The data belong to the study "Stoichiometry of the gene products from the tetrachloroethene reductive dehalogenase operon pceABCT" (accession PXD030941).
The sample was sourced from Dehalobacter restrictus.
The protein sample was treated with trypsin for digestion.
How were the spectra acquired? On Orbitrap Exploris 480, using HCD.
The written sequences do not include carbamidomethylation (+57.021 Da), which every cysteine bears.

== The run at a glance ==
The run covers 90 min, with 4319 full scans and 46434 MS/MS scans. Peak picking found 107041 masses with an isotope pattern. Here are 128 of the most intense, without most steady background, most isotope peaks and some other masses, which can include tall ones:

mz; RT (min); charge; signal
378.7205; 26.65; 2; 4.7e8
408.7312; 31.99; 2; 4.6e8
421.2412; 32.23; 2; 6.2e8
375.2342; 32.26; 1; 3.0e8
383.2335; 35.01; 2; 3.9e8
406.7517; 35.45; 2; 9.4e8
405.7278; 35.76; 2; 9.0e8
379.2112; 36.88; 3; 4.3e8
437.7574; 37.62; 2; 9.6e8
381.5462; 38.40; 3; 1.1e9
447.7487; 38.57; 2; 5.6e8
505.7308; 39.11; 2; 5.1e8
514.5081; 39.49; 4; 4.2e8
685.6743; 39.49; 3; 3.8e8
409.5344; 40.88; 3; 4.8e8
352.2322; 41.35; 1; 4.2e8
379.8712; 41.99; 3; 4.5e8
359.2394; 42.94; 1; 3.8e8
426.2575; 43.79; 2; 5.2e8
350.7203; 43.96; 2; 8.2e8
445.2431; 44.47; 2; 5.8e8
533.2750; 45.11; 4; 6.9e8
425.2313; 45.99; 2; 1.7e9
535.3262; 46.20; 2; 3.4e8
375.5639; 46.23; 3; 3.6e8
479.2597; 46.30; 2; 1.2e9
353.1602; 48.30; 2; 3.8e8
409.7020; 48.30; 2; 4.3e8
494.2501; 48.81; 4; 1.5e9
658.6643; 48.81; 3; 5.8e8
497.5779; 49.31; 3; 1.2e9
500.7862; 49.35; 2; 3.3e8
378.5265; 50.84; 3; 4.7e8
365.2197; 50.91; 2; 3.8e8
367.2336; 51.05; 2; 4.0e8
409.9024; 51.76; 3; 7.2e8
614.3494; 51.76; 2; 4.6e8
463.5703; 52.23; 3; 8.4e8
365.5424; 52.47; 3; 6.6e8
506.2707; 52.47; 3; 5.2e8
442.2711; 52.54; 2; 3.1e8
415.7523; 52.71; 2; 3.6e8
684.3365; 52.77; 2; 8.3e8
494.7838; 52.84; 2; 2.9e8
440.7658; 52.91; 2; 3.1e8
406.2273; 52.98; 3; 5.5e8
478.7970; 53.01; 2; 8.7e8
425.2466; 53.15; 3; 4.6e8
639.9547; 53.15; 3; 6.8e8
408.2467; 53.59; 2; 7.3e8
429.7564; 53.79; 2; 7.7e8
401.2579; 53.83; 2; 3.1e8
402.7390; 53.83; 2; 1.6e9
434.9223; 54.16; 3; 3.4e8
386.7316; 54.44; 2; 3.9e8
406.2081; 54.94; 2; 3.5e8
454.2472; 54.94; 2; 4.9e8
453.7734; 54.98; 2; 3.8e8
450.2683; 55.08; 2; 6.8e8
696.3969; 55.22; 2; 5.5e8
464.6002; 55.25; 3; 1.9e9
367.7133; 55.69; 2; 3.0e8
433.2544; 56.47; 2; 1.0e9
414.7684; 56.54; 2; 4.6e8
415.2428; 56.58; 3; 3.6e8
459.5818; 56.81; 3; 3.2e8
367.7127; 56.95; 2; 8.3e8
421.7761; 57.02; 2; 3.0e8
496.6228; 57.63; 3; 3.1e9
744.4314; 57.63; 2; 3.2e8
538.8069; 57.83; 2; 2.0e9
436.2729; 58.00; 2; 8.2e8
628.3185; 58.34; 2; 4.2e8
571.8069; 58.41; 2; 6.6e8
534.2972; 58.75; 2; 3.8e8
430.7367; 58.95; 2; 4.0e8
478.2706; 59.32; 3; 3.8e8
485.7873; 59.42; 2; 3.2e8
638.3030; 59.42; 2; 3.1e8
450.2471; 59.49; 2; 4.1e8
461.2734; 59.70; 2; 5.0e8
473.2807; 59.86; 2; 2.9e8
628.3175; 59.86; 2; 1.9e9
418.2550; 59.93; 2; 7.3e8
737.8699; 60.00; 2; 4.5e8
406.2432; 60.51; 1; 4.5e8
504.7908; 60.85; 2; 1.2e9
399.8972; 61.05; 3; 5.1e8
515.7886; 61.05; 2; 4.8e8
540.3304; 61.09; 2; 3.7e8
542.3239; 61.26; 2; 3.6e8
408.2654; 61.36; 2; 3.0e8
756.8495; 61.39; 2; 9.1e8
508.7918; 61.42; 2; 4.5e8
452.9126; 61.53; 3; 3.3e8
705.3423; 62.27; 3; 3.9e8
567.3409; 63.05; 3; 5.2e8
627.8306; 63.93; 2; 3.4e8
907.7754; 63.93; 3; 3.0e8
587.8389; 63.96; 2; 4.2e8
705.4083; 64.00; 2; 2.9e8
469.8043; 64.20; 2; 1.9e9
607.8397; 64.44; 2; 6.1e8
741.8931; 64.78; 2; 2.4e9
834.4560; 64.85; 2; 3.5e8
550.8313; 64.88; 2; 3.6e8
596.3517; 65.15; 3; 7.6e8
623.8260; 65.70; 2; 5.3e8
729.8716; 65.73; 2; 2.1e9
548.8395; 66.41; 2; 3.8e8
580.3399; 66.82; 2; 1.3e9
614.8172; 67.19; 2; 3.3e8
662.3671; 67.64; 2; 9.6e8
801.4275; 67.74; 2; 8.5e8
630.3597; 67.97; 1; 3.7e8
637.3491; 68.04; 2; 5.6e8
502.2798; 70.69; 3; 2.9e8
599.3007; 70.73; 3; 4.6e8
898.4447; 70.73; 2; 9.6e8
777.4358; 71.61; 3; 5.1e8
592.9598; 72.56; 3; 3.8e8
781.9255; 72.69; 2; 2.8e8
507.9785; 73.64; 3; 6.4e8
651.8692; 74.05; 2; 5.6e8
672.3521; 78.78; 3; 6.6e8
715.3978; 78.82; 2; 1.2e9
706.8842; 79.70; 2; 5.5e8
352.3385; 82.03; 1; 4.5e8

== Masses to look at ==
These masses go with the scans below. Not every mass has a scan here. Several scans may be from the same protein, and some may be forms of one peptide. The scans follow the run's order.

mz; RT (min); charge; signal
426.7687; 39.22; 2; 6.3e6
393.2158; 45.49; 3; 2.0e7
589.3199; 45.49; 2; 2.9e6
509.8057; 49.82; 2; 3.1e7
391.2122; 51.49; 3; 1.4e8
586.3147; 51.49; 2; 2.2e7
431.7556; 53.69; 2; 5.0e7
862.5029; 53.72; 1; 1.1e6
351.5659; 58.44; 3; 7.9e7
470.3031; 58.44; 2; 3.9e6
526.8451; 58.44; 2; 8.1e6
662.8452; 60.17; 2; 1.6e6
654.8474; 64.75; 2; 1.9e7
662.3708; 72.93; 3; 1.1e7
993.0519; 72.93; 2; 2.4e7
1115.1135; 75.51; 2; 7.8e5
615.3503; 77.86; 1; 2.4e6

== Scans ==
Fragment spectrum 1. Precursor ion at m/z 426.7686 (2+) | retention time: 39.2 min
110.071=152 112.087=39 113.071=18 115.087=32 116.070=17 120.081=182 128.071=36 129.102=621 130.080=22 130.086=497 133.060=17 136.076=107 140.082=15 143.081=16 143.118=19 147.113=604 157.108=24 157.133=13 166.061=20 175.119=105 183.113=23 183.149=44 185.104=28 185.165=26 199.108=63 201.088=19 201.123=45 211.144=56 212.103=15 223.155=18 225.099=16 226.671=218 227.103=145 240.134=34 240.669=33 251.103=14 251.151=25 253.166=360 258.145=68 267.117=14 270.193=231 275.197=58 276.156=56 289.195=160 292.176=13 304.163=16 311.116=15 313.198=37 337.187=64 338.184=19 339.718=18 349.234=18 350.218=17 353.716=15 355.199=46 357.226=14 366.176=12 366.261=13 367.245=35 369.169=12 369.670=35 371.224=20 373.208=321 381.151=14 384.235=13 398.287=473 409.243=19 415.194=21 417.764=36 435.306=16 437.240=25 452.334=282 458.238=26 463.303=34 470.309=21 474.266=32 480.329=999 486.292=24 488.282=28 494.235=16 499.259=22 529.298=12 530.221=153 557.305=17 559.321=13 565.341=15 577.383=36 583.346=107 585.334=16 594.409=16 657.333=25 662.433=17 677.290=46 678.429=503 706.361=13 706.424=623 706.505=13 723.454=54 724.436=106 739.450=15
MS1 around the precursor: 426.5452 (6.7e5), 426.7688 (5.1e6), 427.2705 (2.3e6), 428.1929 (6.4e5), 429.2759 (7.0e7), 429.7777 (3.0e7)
Fragment ions:
y1 +K 147.113
y2 +E 276.156
y3 +P 373.208
y4 +L 486.292
y5 +P 583.346
y5²⁺ 292.176
y6 +R 739.450
b2 +LR 270.193
b3 +P 367.245
b4 +L 480.329
b4²⁺ 240.669
b5 +P 577.383
b5²⁺ 289.195
b6 +E 706.424
b6²⁺ 353.716
y1-H2O 129.102
y1-NH3 130.086
y2-H2O 258.145
y3-H2O 355.199
b2-NH3 253.166
b3-H2O 349.234
b3-NH3 350.218
b4-NH3 463.303
a4 452.334
a6 678.429
prec-H2O²⁺ 417.764
int. PL-CO 183.149
int. PE-CO 199.108
int. PL 211.144
int. PE 227.103
int. PLPE 437.240
immonium R-NH3 112.087
Call: LRPLPEK [99%]
Source protein: Lysine--tRNA ligase (lysS, A0A857DGK2)

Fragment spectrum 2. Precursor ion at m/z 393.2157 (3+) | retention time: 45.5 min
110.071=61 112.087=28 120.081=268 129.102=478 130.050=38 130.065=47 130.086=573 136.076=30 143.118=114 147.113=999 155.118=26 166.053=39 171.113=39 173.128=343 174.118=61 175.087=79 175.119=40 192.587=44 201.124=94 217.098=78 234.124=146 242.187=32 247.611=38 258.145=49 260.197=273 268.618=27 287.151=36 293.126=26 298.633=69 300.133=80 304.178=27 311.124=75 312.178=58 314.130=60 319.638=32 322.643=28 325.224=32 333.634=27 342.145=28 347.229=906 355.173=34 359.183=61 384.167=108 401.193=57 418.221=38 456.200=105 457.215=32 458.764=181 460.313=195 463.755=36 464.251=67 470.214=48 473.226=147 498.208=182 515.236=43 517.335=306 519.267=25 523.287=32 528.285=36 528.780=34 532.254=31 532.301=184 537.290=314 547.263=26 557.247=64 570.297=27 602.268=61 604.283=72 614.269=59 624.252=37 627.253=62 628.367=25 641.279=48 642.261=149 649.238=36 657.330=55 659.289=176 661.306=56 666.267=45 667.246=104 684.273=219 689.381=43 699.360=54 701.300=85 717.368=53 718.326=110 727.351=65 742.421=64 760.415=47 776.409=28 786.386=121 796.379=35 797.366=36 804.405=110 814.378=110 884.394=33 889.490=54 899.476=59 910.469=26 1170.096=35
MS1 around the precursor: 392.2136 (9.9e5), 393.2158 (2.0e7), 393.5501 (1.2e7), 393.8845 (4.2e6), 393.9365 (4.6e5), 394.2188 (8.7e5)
Fragment ions:
y1 +K 147.113
y2 +I 260.197
y3 +S 347.229
y3²⁺ 174.118
y4 +I 460.313
y5 +G 517.335
y7 +NE 760.415
y8²⁺ +R 458.764
y9²⁺ +F 532.301
b3 +NFR 418.221
b5 +NE 661.306
b6 +G 718.326
y1-H2O 129.102
y1-NH3 130.086
y2-H2O 242.187
y6-H2O 628.367
b3-NH3 401.193
b4-NH3 515.236
b5-NH3²⁺ 322.643
b6-NH3 701.300
b7-NH3 814.378
a2 234.124
int. GI-CO 143.118
int. GI 171.113
int. IS-CO 173.128
int. IS 201.124
int. GIS 258.145
int. FR 304.178
int. RNEG 457.215
int. FRNE 547.263
immonium R-NH3 112.087
immonium F 120.081
Call: NFRNEGISIK [99%]
Source protein: Lysine--tRNA ligase (lysS, A0A857DGK2)

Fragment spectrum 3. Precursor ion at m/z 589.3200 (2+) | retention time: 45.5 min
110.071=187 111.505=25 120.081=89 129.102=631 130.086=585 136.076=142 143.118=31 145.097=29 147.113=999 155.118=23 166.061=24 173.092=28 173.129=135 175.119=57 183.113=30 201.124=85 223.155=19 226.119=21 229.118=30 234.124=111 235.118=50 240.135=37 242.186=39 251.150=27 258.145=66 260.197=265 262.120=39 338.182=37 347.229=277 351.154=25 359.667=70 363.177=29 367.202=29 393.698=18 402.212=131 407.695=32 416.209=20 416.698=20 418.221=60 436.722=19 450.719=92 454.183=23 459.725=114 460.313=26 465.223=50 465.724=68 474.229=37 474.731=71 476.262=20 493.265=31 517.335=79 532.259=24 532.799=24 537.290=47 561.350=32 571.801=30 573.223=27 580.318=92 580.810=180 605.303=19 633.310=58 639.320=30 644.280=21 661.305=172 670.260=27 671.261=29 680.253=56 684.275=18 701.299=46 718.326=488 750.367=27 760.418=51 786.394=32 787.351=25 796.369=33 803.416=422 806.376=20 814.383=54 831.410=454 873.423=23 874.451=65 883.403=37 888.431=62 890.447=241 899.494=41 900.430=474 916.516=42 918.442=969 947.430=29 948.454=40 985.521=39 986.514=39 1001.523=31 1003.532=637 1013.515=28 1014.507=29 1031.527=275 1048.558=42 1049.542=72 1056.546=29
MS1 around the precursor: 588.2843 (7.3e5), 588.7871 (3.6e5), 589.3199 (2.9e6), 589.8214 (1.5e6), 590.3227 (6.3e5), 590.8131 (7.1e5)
Same neutral mass as scan 2, in a different charge state and at about the same time. Recurring here: that scan's b5, b6, y1, y2, y3, y4, y5 and y7.
Fragment ions:
y1 +K 147.113
y2 +I 260.197
y3 +S 347.229
y4 +I 460.313
y5 +G 517.335
y7 +NE 760.418
y8 +R 916.516
b2 +NF 262.120
b3 +R 418.221
b4 +N 532.259
b5 +E 661.305
b6 +G 718.326
b6²⁺ 359.667
b7 +I 831.410
b7²⁺ 416.209
b8 +S 918.442
b8²⁺ 459.725
b9 +I 1031.527
y1-H2O 129.102
y1-NH3 130.086
y2-H2O 242.186
y8-NH3 899.494
b5-NH3 644.280
b6-NH3 701.299
b6-NH3²⁺ 351.154
b7-NH3 814.383
b7-NH3²⁺ 407.695
b8-H2O 900.430
b8-H2O²⁺ 450.719
b9-H2O 1013.515
b9-NH3 1014.507
a2 234.124
a5 633.310
a7 803.416
a8 890.447
a9 1003.532
prec-H2O²⁺ 580.318
prec-NH3²⁺ 580.810
int. IS-CO 173.129
int. IS-H2O 183.113
int. IS 201.124
int. GIS-H2O 240.135
int. GIS 258.145
immonium F 120.081
Call: NFRNEGISIK [99%]
Source protein: Lysine--tRNA ligase (lysS, A0A857DGK2)

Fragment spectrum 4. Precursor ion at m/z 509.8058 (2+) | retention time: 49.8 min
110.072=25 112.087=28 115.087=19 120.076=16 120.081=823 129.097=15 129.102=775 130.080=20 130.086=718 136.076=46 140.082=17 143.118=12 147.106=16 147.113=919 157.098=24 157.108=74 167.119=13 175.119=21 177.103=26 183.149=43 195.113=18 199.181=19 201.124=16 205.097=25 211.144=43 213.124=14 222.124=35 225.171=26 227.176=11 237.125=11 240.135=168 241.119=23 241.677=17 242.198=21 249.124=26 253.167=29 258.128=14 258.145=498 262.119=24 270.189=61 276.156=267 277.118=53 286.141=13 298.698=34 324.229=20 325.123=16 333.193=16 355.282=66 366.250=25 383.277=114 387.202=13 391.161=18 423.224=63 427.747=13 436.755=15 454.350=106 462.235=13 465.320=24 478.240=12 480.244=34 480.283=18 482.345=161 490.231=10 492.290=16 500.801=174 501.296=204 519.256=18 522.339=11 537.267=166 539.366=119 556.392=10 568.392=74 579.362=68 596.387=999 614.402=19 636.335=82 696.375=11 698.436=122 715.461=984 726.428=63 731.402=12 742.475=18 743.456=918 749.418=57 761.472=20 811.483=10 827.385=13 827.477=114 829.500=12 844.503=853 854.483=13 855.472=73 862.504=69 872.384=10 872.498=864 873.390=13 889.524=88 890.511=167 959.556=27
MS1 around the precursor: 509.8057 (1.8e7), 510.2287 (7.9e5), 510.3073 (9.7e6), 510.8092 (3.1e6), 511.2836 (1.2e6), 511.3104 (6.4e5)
Fragment ions:
y1 +K 147.113
y2 +E 276.156
y3 +F 423.224
y4 +G 480.244
y5 +G 537.267
y6 +V 636.335
y7 +I 749.418
y8 +L 862.504
b2 +RL 270.189
b3 +I 383.277
b4 +V 482.345
b4²⁺ 241.677
b5 +G 539.366
b6 +G 596.387
b6²⁺ 298.698
b7 +F 743.456
b8 +E 872.498
b8²⁺ 436.755
y1-H2O 129.102
y1-NH3 130.086
y2-H2O 258.145
y4-H2O 462.235
y5-H2O 519.256
y7-H2O 731.402
b2-NH3 253.167
b3-NH3 366.250
b4-NH3 465.320
b5-NH3 522.339
b6-NH3 579.362
b7-NH3 726.428
b8-H2O 854.483
b8-NH3 855.472
b8-H2O²⁺ 427.747
a2 242.198
a3 355.282
a4 454.350
a6 568.392
a7 715.461
a8 844.503
prec-H2O²⁺ 500.801
prec-NH3²⁺ 501.296
int. VG 157.098
int. GF-CO 177.103
int. LI-CO 199.181
int. GF 205.097
int. LI 227.176
int. FE-CO 249.124
int. GGF 262.119
int. FE 277.118
int. GGFE 391.161
immonium R-NH3 112.087
immonium F 120.081
Call: RLIVGGFEK [99%]
Source protein: Lysine--tRNA ligase (lysS, A0A857DGK2)

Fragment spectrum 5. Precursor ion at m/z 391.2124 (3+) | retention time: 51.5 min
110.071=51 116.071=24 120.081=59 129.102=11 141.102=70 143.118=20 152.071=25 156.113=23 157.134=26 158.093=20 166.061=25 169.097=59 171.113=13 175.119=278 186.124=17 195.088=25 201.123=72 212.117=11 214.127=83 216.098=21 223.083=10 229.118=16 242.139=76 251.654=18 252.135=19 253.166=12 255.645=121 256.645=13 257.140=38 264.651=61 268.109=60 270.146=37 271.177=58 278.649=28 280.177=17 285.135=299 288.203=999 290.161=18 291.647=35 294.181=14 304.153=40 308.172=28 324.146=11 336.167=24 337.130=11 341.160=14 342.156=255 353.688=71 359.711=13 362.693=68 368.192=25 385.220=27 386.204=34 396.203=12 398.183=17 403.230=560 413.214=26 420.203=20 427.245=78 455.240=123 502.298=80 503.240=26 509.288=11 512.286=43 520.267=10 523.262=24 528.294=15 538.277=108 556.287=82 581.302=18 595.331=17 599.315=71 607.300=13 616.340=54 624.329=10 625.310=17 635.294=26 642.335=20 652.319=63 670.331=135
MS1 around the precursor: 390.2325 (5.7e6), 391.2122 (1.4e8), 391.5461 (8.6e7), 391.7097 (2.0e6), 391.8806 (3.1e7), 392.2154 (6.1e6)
Fragment ions:
y1 +R 175.119
y2 +I 288.203
y3 +D 403.230
y4 +V 502.298
y4²⁺ 251.654
y5 +N 616.340
b2 +FH 285.135
b3 +G 342.156
b4 +L 455.240
b5 +T 556.287
b5²⁺ 278.649
b6 +N 670.331
y1-NH3 158.093
y2-NH3 271.177
y3-H2O 385.220
y3-NH3 386.204
y5-NH3 599.315
b3-H2O 324.146
b5-H2O 538.277
b6-H2O 652.319
a2 257.140
a4 427.245
a5 528.294
a6 642.335
int. GL-CO 143.118
int. GL 171.113
int. HG 195.088
int. DI-CO 201.123
int. TN 216.098
int. DI 229.118
int. HGL 308.172
immonium H 110.071
immonium F 120.081
Call: FHGLTNVDIR [99%]
Source protein: Lysine--tRNA ligase (lysS, A0A857DGK2)

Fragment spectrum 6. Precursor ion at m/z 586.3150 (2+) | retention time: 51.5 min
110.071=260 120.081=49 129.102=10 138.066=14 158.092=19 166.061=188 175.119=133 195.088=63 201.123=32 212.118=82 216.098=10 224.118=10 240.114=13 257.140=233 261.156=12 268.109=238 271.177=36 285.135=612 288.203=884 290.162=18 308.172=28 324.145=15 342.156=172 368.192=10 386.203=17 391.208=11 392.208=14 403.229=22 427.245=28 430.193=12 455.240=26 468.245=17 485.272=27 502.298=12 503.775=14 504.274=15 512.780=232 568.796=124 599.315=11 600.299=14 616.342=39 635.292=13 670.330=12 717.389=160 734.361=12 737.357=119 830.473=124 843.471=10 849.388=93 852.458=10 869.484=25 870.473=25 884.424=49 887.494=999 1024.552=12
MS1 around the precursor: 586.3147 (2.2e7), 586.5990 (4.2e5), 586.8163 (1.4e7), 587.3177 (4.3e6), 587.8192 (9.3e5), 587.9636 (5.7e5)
Same neutral mass as scan 5, in a different charge state and at about the same time. The peaks in common include scan 5's b3, b4, b6, y1, y2, y3, y4 and y5.
Fragment ions:
y1 +R 175.119
y2 +I 288.203
y3 +D 403.229
y4 +V 502.298
y5 +N 616.342
y6 +T 717.389
y7 +L 830.473
y8 +G 887.494
y9 +H 1024.552
y9²⁺ 512.780
b2 +FH 285.135
b3 +G 342.156
b4 +L 455.240
b6 +TN 670.330
b8 +VD 884.424
y1-NH3 158.092
y2-NH3 271.177
y3-NH3 386.203
y4-NH3 485.272
y5-NH3 599.315
y8-H2O 869.484
y8-NH3 870.473
y9-H2O²⁺ 503.775
b3-H2O 324.145
a2 257.140
a4 427.245
int. HG 195.088
int. TN 216.098
int. HGL 308.172
int. TNVD 430.193
immonium H 110.071
immonium F 120.081
y9-H2O²⁺ M+1 504.274
Call: FHGLTNVDIR [99%]
Source protein: Lysine--tRNA ligase (lysS, A0A857DGK2)

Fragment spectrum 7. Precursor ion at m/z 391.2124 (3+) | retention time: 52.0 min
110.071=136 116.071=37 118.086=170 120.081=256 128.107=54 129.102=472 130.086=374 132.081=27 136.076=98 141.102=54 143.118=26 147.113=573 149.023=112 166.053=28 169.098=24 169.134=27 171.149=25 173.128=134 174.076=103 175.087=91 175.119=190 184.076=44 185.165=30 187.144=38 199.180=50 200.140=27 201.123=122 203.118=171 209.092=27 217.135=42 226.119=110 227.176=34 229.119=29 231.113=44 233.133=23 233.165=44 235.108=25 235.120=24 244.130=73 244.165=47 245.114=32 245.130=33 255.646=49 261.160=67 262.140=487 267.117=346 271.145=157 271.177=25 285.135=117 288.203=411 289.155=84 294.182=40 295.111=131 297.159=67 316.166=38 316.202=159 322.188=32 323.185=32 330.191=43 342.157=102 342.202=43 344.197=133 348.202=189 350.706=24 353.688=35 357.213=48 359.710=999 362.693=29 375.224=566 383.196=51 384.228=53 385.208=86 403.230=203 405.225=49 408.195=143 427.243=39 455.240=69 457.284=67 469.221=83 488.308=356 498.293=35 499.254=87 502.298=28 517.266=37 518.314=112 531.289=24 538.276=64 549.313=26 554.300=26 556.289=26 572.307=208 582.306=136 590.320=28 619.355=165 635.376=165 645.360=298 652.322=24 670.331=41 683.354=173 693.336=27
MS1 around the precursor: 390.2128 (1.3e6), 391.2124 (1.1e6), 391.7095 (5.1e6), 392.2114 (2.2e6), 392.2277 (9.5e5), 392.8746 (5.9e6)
Same precursor as scan 5 and at about the same time. Recurring here: that scan's b3, b4, b5, b6, y1, y2, y3 and y4.
Fragment ions:
y1 +R 175.119
y2 +I 288.203
y3 +D 403.230
y4 +V 502.298
b2 +FH 285.135
b3 +G 342.157
b4 +L 455.240
b5 +T 556.289
b6 +N 670.331
b7²⁺ +V 385.208
b9²⁺ +DI 499.254
y2-NH3 271.177
b5-H2O 538.276
b6-H2O 652.322
a4 427.243
immonium H 110.071
immonium F 120.081
Call: FHGLTNVDIR [99%]
Source protein: Lysine--tRNA ligase (lysS, A0A857DGK2)

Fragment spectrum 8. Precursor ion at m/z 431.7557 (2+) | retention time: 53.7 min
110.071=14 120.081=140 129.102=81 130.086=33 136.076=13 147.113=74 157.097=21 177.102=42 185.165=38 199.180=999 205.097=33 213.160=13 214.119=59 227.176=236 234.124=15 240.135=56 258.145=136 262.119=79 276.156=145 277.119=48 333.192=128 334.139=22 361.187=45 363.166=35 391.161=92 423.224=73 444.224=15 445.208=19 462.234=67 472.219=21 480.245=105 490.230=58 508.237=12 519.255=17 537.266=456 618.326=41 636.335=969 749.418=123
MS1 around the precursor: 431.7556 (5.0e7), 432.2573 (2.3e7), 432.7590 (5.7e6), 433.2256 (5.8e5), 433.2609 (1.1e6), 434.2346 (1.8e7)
Against scan 4, this peptide measures about 156.10 Da lighter. Shared peaks include scan 4's y1, y2, y3, y4, y5, y6 and y7. Shifted by that mass: scan 4's b3 to 227.176 (b2 here).
Fragment ions:
y1 +K 147.113
y2 +E 276.156
y3 +F 423.224
y4 +G 480.245
y5 +G 537.266
y6 +V 636.335
y7 +I 749.418
b2 +LI 227.176
y1-H2O 129.102
y1-NH3 130.086
y2-H2O 258.145
y4-H2O 462.234
y5-H2O 519.255
y6-H2O 618.326
a2 199.180
int. VG 157.097
int. GF-CO 177.102
int. IV-CO 185.165
int. GF 205.097
int. IV 213.160
int. VGG 214.119
int. GGF 262.119
int. FE 277.119
int. GFE 334.139
int. VGGF 361.187
int. GGFE 391.161
immonium F 120.081
Call: LIVGGFEK [99%]
Source protein: Lysine--tRNA ligase (lysS, A0A857DGK2)

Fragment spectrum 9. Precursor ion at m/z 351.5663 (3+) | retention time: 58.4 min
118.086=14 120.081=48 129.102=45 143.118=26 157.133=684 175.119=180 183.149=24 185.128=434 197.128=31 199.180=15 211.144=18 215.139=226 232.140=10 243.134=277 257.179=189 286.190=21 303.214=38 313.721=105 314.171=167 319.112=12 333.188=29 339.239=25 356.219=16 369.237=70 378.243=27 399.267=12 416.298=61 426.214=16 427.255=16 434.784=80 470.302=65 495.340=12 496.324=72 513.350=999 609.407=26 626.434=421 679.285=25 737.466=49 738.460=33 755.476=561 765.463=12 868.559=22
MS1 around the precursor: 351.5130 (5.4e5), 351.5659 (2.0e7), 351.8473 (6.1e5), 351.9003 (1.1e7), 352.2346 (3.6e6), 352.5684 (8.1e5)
Fragment ions:
y1 +R 175.119
y2 +K 303.214
y3 +L 416.298
y4 +P 513.350
y4²⁺ 257.179
y5 +L 626.434
y5²⁺ 313.721
y6 +E 755.476
y6²⁺ 378.243
y7 +L 868.559
y7²⁺ 434.784
y8²⁺ +A 470.302
b2 +IA 185.128
b4 +LE 427.255
y2-NH3 286.190
y3-NH3 399.267
y4-H2O 495.340
y4-NH3 496.324
y5-NH3 609.407
y6-H2O 737.466
y6-H2O²⁺ 369.237
a2 157.133
int. LP-CO 183.149
int. LP 211.144
int. LE-CO 215.139
int. LE 243.134
int. ALE 314.171
int. PLK 339.239
int. LEL 356.219
Call: IALELPLKR [99%]
Source protein: Lysine--tRNA ligase (lysS, A0A857DGK2)

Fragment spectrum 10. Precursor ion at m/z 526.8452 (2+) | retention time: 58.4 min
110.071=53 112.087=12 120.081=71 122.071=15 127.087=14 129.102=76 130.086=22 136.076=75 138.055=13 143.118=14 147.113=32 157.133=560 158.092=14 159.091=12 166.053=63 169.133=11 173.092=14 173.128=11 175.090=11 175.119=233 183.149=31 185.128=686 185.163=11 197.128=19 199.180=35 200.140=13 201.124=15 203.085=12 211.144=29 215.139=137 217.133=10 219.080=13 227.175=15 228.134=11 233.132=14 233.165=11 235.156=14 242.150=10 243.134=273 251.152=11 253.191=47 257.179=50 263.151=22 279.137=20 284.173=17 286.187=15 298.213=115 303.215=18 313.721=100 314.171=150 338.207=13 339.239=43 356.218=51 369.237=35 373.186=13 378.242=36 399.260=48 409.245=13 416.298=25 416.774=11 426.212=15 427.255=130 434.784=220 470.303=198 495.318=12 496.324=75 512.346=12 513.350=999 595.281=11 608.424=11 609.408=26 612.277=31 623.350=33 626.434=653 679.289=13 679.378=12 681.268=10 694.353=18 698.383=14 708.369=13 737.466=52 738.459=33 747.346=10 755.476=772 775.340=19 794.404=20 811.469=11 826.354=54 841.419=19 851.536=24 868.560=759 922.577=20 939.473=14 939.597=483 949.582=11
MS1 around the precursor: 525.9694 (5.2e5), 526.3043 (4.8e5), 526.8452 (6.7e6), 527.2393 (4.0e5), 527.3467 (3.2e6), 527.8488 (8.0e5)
Same neutral mass as scan 9, in a different charge state and at about the same time. Recurring here: that scan's y4²⁺, y5, y5²⁺, y6, y6²⁺, y7, y7²⁺ and y8²⁺.
Fragment ions:
y1 +R 175.119
y2 +K 303.215
y3 +L 416.298
y4 +P 513.350
y4²⁺ 257.179
y5 +L 626.434
y5²⁺ 313.721
y6 +E 755.476
y6²⁺ 378.242
y7 +L 868.560
y7²⁺ 434.784
y8 +A 939.597
y8²⁺ 470.303
b2 +IA 185.128
b3 +L 298.213
b4 +E 427.255
y1-NH3 158.092
y2-NH3 286.187
y4-NH3 496.324
y5-NH3 609.408
y6-H2O 737.466
y6-H2O²⁺ 369.237
y7-NH3 851.536
y8-NH3 922.577
b4-H2O 409.245
a2 157.133
a4 399.260
int. LP-CO 183.149
int. LP 211.144
int. LE-CO 215.139
int. LE 243.134
int. ALE 314.171
int. LEL-H2O 338.207
int. PLK 339.239
int. LEL 356.218
immonium R-NH3 112.087
Call: IALELPLKR [99%]
Source protein: Lysine--tRNA ligase (lysS, A0A857DGK2)

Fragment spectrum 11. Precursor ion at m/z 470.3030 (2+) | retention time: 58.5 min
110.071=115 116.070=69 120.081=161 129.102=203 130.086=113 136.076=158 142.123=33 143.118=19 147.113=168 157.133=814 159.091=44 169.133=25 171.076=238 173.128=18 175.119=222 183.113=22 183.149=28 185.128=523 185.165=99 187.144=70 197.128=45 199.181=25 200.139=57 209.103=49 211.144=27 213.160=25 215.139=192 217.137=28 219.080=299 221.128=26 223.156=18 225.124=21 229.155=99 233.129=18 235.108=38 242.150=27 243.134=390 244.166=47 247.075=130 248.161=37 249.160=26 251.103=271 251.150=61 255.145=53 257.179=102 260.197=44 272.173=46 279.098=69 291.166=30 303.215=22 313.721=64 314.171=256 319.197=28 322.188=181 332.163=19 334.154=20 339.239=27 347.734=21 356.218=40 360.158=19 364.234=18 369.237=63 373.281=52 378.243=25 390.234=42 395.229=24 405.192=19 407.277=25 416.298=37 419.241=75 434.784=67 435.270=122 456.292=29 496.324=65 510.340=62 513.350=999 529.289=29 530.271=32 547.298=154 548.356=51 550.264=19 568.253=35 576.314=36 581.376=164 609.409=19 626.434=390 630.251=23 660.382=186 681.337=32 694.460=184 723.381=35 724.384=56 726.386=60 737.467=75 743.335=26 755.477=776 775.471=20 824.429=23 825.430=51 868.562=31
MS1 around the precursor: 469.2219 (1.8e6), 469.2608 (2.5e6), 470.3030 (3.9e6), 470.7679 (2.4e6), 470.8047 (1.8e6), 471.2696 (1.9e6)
Compared with scan 10, the neutral mass is about 113.08 Da lighter. The two peak together, so the shorter may have broken off the longer in the ion source. Shared peaks include scan 10's y4, y4²⁺, y5, y5²⁺, y6, y6²⁺, y7 and y7²⁺. Shifted by that mass: that scan's b3 to 185.128 (b2 here), b4 to 314.171 (b3 here).
Fragment ions:
y1 +R 175.119
y2 +K 303.215
y3 +L 416.298
y4 +P 513.350
y4²⁺ 257.179
y5 +L 626.434
y5²⁺ 313.721
y6 +E 755.477
y6²⁺ 378.243
y7 +L 868.562
y7²⁺ 434.784
b2 +AL 185.128
b3 +E 314.171
y4-NH3 496.324
y5-NH3 609.409
y6-H2O 737.467
y6-H2O²⁺ 369.237
a2 157.133
int. LP-CO 183.149
int. LP 211.144
int. LE-CO 215.139
int. LE-H2O 225.124
int. LE 243.134
int. PLK 339.239
int. LEL 356.218
Call: ALELPLKR [99%]
Source protein: Lysine--tRNA ligase (lysS, A0A857DGK2)

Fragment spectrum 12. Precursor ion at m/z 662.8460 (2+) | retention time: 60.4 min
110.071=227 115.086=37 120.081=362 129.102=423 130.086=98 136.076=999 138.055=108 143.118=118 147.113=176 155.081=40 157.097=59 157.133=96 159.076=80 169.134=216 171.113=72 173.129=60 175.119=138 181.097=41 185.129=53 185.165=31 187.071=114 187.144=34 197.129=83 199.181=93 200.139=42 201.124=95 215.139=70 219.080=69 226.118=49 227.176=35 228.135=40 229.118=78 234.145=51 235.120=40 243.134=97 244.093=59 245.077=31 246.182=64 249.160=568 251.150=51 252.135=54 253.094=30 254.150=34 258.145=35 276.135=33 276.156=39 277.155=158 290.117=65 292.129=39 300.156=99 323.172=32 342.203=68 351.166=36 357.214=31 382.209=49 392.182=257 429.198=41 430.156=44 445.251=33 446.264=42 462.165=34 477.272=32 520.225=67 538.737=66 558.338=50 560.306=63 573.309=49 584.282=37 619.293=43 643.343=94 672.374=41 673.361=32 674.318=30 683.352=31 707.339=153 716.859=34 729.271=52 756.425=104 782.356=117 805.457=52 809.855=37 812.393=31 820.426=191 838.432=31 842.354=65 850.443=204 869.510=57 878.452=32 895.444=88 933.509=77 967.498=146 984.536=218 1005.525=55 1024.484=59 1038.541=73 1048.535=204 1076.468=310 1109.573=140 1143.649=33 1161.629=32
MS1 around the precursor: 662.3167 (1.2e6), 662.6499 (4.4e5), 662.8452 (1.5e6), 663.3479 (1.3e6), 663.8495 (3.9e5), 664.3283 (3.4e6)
Fragment ions:
y1 +K 147.113
y2 +V 246.182
y4 +AE 446.264
y5 +N 560.306
y6 +M[Oxidation] 707.339
y7 +I 820.426
y8 +L 933.509
y9 +D 1048.535
y10 +L 1161.629
b2 +YL 277.155
b3 +D 392.182
y1-H2O 129.102
y1-NH3 130.086
y3-H2O 357.214
y6-CH4SO 643.343
y7-CH4SO 756.425
y8-CH4SO 869.510
y9-CH4SO 984.536
a2 249.160
int. AEV 300.156
int. LDL 342.203
int. M[Oxidation]NAE 462.165
immonium Y 136.076
Call: YLDLIM[Oxidation]NAEVK [99%]
Source protein: Lysine--tRNA ligase (lysS, A0A857DGK2)

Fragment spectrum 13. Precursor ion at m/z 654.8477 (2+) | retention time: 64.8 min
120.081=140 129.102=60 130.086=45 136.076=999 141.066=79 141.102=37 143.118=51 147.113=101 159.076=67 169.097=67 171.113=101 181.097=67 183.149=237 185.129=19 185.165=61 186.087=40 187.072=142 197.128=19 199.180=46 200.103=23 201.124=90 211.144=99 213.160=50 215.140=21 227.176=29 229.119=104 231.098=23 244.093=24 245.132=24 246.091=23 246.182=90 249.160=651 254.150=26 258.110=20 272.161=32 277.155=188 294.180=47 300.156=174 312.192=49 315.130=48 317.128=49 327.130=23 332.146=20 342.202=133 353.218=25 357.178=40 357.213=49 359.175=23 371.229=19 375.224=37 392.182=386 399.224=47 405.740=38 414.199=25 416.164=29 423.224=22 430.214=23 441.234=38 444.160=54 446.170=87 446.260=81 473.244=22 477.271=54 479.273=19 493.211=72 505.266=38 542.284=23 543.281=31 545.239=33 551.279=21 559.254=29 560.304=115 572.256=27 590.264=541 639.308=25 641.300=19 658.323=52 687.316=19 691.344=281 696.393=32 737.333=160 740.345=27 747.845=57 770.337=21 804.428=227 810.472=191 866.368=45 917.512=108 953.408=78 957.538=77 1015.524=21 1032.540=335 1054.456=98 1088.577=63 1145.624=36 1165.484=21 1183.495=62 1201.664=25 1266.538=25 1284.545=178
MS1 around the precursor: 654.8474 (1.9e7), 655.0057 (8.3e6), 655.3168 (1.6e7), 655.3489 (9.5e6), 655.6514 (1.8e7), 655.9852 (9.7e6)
Relative to scan 12, the neutral mass is about 16.00 Da lighter. Recurring here: that scan's b2, b3, y1, y2, y4 and y5. Shifted by that mass: scan 12's y6 to 691.344, y7 to 804.428, y8 to 917.512, y9 to 1032.540, y10 to 1145.624.
Fragment ions:
y1 +K 147.113
y2 +V 246.182
y3 +E 375.224
y4 +A 446.260
y5 +N 560.304
y6 +M 691.344
y7 +I 804.428
y8 +L 917.512
y9 +D 1032.540
y10 +L 1145.624
b2 +YL 277.155
b3 +D 392.182
b4 +L 505.266
y1-H2O 129.102
y1-NH3 130.086
y3-H2O 357.213
y5-NH3 543.281
a2 249.160
a4 477.271
int. NA 186.087
int. LI-CO 199.180
int. LD-CO 201.124
int. LI 227.176
int. LD 229.119
int. IM 245.132
int. MN 246.091
int. AEV 300.156
int. NAE 315.130
int. MNA 317.128
int. LDL 342.202
int. IMN 359.175
int. NAEV 414.199
int. IMNA 430.214
int. MNAE 446.170
int. DLIM 473.244
immonium Y 136.076
Call: YLDLIMNAEVK [99%]
Source protein: Lysine--tRNA ligase (lysS, A0A857DGK2)

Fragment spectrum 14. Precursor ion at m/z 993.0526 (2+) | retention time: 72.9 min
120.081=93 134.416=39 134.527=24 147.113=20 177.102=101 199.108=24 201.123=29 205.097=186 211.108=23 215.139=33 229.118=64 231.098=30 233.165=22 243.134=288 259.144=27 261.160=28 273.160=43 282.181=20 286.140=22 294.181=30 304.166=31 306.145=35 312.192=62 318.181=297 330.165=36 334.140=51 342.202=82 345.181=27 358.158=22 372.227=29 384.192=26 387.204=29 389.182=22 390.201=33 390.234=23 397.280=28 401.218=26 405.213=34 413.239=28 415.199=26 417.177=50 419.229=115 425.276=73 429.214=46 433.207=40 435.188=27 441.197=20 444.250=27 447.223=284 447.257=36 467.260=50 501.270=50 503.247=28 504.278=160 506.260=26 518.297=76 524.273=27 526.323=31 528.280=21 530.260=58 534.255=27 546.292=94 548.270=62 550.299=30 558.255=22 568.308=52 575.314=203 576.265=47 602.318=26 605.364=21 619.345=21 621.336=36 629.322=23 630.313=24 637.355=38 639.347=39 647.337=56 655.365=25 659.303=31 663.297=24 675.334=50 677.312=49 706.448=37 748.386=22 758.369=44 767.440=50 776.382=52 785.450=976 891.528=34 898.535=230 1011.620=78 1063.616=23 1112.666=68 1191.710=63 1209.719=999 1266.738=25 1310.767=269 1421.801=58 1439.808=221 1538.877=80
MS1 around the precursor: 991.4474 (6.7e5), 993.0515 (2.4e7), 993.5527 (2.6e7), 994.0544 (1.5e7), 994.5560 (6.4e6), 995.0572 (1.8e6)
Fragment ions:
y1 +K 147.113
y4 +ATA 390.234
y5 +G 447.257
y6 +G 504.278
y7 +A 575.314
y9 +PI 785.450
y10 +L 898.535
y11 +L 1011.620
y12 +T 1112.666
y13 +P 1209.719
y13²⁺ 605.364
y14 +T 1310.767
y15 +E 1439.808
b2 +GF 205.097
b3 +L 318.181
b4 +E 447.223
b5 +V 546.292
b6 +E 675.334
b7 +T 776.382
y2-NH3 201.123
y4-H2O 372.227
y9-H2O 767.440
y13-H2O 1191.710
y15-H2O 1421.801
b4-H2O 429.214
b5-H2O 528.280
b7-H2O 758.369
a2 177.102
a4 419.229
a5 518.297
a6 647.337
a7 748.386
int. TP 199.108
int. EV-H2O 211.108
int. TL 215.139
int. EV 229.118
int. ET 231.098
int. FL-CO 233.165
int. LE 243.134
int. FL 261.160
int. PIA 282.181
int. PTL-H2O 294.181
int. PTL 312.192
int. VET 330.165
int. LEV 342.202
int. EVE 358.158
int. FLE 390.201
int. TPTL 413.239
int. PTLL 425.276
int. PIAGGA 467.260
immonium F 120.081
Call: GFLEVETPTLLPIAGGATAK [99%]
Source protein: Lysine--tRNA ligase (lysS, A0A857DGK2)

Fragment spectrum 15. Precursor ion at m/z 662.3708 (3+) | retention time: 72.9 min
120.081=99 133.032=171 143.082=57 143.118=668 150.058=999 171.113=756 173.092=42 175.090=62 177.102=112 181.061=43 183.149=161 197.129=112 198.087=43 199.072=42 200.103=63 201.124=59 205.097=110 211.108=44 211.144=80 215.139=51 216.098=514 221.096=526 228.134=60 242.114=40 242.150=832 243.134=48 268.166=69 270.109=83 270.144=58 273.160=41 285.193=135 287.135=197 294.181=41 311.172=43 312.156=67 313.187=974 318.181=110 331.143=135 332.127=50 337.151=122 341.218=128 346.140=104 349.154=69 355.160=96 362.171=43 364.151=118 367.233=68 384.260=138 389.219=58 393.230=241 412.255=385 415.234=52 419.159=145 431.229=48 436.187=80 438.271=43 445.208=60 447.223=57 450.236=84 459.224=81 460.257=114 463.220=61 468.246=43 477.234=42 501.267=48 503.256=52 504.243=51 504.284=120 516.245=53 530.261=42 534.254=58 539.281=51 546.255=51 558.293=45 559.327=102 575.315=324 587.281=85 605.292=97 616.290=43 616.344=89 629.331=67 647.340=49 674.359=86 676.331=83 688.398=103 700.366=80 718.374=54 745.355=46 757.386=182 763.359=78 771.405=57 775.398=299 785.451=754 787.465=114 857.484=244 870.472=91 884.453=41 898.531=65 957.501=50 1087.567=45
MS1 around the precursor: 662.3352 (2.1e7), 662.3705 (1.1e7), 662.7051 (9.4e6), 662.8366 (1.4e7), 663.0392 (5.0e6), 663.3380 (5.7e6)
Same neutral mass as scan 14, at another charge and at about the same time. The peaks in common include that scan's b2, b3, b4, y7, y9 and y10.
Fragment ions:
y7 575.315
y8 +I 688.398
y9 +P 785.451
y9²⁺ 393.230
y10 +L 898.531
b2 +GF 205.097
b3 +L 318.181
b4 +E 447.223
b10 1087.567
y2-NH3 201.124
y7-NH3 558.293
a2 177.102
immonium F 120.081
Call: GFLEVETPTLLPIAGGATAK [90%]
Source protein: Lysine--tRNA ligase (lysS, A0A857DGK2)

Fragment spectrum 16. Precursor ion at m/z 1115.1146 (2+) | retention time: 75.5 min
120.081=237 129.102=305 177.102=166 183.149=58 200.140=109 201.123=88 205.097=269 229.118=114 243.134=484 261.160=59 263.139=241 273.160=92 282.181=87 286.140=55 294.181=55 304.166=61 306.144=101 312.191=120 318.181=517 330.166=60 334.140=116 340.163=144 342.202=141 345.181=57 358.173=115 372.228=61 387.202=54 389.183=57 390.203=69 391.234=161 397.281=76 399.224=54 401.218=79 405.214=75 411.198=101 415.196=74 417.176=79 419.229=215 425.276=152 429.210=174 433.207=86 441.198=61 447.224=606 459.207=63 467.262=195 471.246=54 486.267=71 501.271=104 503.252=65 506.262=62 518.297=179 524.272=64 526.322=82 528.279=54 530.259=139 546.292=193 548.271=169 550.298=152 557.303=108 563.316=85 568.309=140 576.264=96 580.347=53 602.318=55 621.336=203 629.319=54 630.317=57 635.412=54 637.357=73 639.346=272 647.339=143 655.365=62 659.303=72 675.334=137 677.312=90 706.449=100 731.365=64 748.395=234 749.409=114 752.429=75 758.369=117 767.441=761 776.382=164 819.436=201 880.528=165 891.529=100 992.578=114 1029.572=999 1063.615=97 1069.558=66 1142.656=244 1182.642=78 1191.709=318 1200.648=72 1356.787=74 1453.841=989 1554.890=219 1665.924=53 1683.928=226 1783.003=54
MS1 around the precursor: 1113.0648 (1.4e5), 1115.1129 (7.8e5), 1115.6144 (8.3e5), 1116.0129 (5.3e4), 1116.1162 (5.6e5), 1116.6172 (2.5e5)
Relative to scan 14, the neutral mass is about 244.12 Da heavier. The peaks in common include scan 14's b2, b3, b4, b5, b6 and b7. Moved by the same mass: that scan's y1 to 391.234 (y3 here), y6 to 748.395 (y8 here), y7 to 819.436 (y9 here), y9 to 1029.572 (y11 here), y10 to 1142.656 (y12 here).
Fragment ions:
y2 +PF 263.139
y3 +K 391.234
y5 +TA 563.316
y8 +GGA 748.395
y9 +A 819.436
y11 +PI 1029.572
y12 +L 1142.656
y14 +TL 1356.787
y15 +P 1453.841
y16 +T 1554.890
y17 +E 1683.928
y18 +V 1783.003
b2 +GF 205.097
b3 +L 318.181
b4 +E 447.224
b5 +V 546.292
b6 +E 675.334
b7 +T 776.382
b11 1200.648
y8-NH3 731.365
y17-H2O 1665.924
b4-H2O 429.210
b5-H2O 528.279
b7-H2O 758.369
b10-H2O 1069.558
b11-H2O 1182.642
a2 177.102
a4 419.229
a5 518.297
a6 647.339
int. AK 200.140
int. EV-CO 201.123
int. EV 229.118
int. LE 243.134
int. FL 261.160
int. PIA 282.181
int. PTL-H2O 294.181
int. PTL 312.191
int. VET 330.166
int. LEV 342.202
int. FLE 390.203
int. PTLL 425.276
int. EVET 459.207
int. PIAGGA 467.262
int. LEVE 471.246
int. PTLLPI 635.412
immonium F 120.081
Call: GFLEVETPTLLPIAGGATAKPF [99%]
Source protein: Lysine--tRNA ligase (lysS, A0A857DGK2)

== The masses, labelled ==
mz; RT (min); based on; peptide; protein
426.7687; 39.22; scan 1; LRPLPEK; lysS
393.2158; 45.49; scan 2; NFRNEGISIK; lysS
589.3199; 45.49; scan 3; NFRNEGISIK; lysS
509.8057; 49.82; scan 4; RLIVGGFEK; lysS
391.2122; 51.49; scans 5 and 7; FHGLTNVDIR; lysS
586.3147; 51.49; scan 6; FHGLTNVDIR; lysS
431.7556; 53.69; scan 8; LIVGGFEK; lysS
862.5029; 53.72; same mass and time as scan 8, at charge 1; LIVGGFEK; lysS
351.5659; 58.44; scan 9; IALELPLKR; lysS
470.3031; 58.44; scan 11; ALELPLKR; lysS
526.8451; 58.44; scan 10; IALELPLKR; lysS
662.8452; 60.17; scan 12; YLDLIM[Oxidation]NAEVK; lysS
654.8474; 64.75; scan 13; YLDLIMNAEVK; lysS
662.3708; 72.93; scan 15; GFLEVETPTLLPIAGGATAK; lysS
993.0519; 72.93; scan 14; GFLEVETPTLLPIAGGATAK; lysS
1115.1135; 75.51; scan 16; GFLEVETPTLLPIAGGATAKPF; lysS
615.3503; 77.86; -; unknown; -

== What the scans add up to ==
- Scans 1, 2, 3, 4, 5, 6, 7, 8, 9, 10, 11, 12, 13, 14, 15 and 16: 10 peptides of Lysine--tRNA ligase (lysS, A0A857DGK2). These scans cover residues 134-150, 155-165, 186-207, 222-238 and 245-254 of its 489 residues.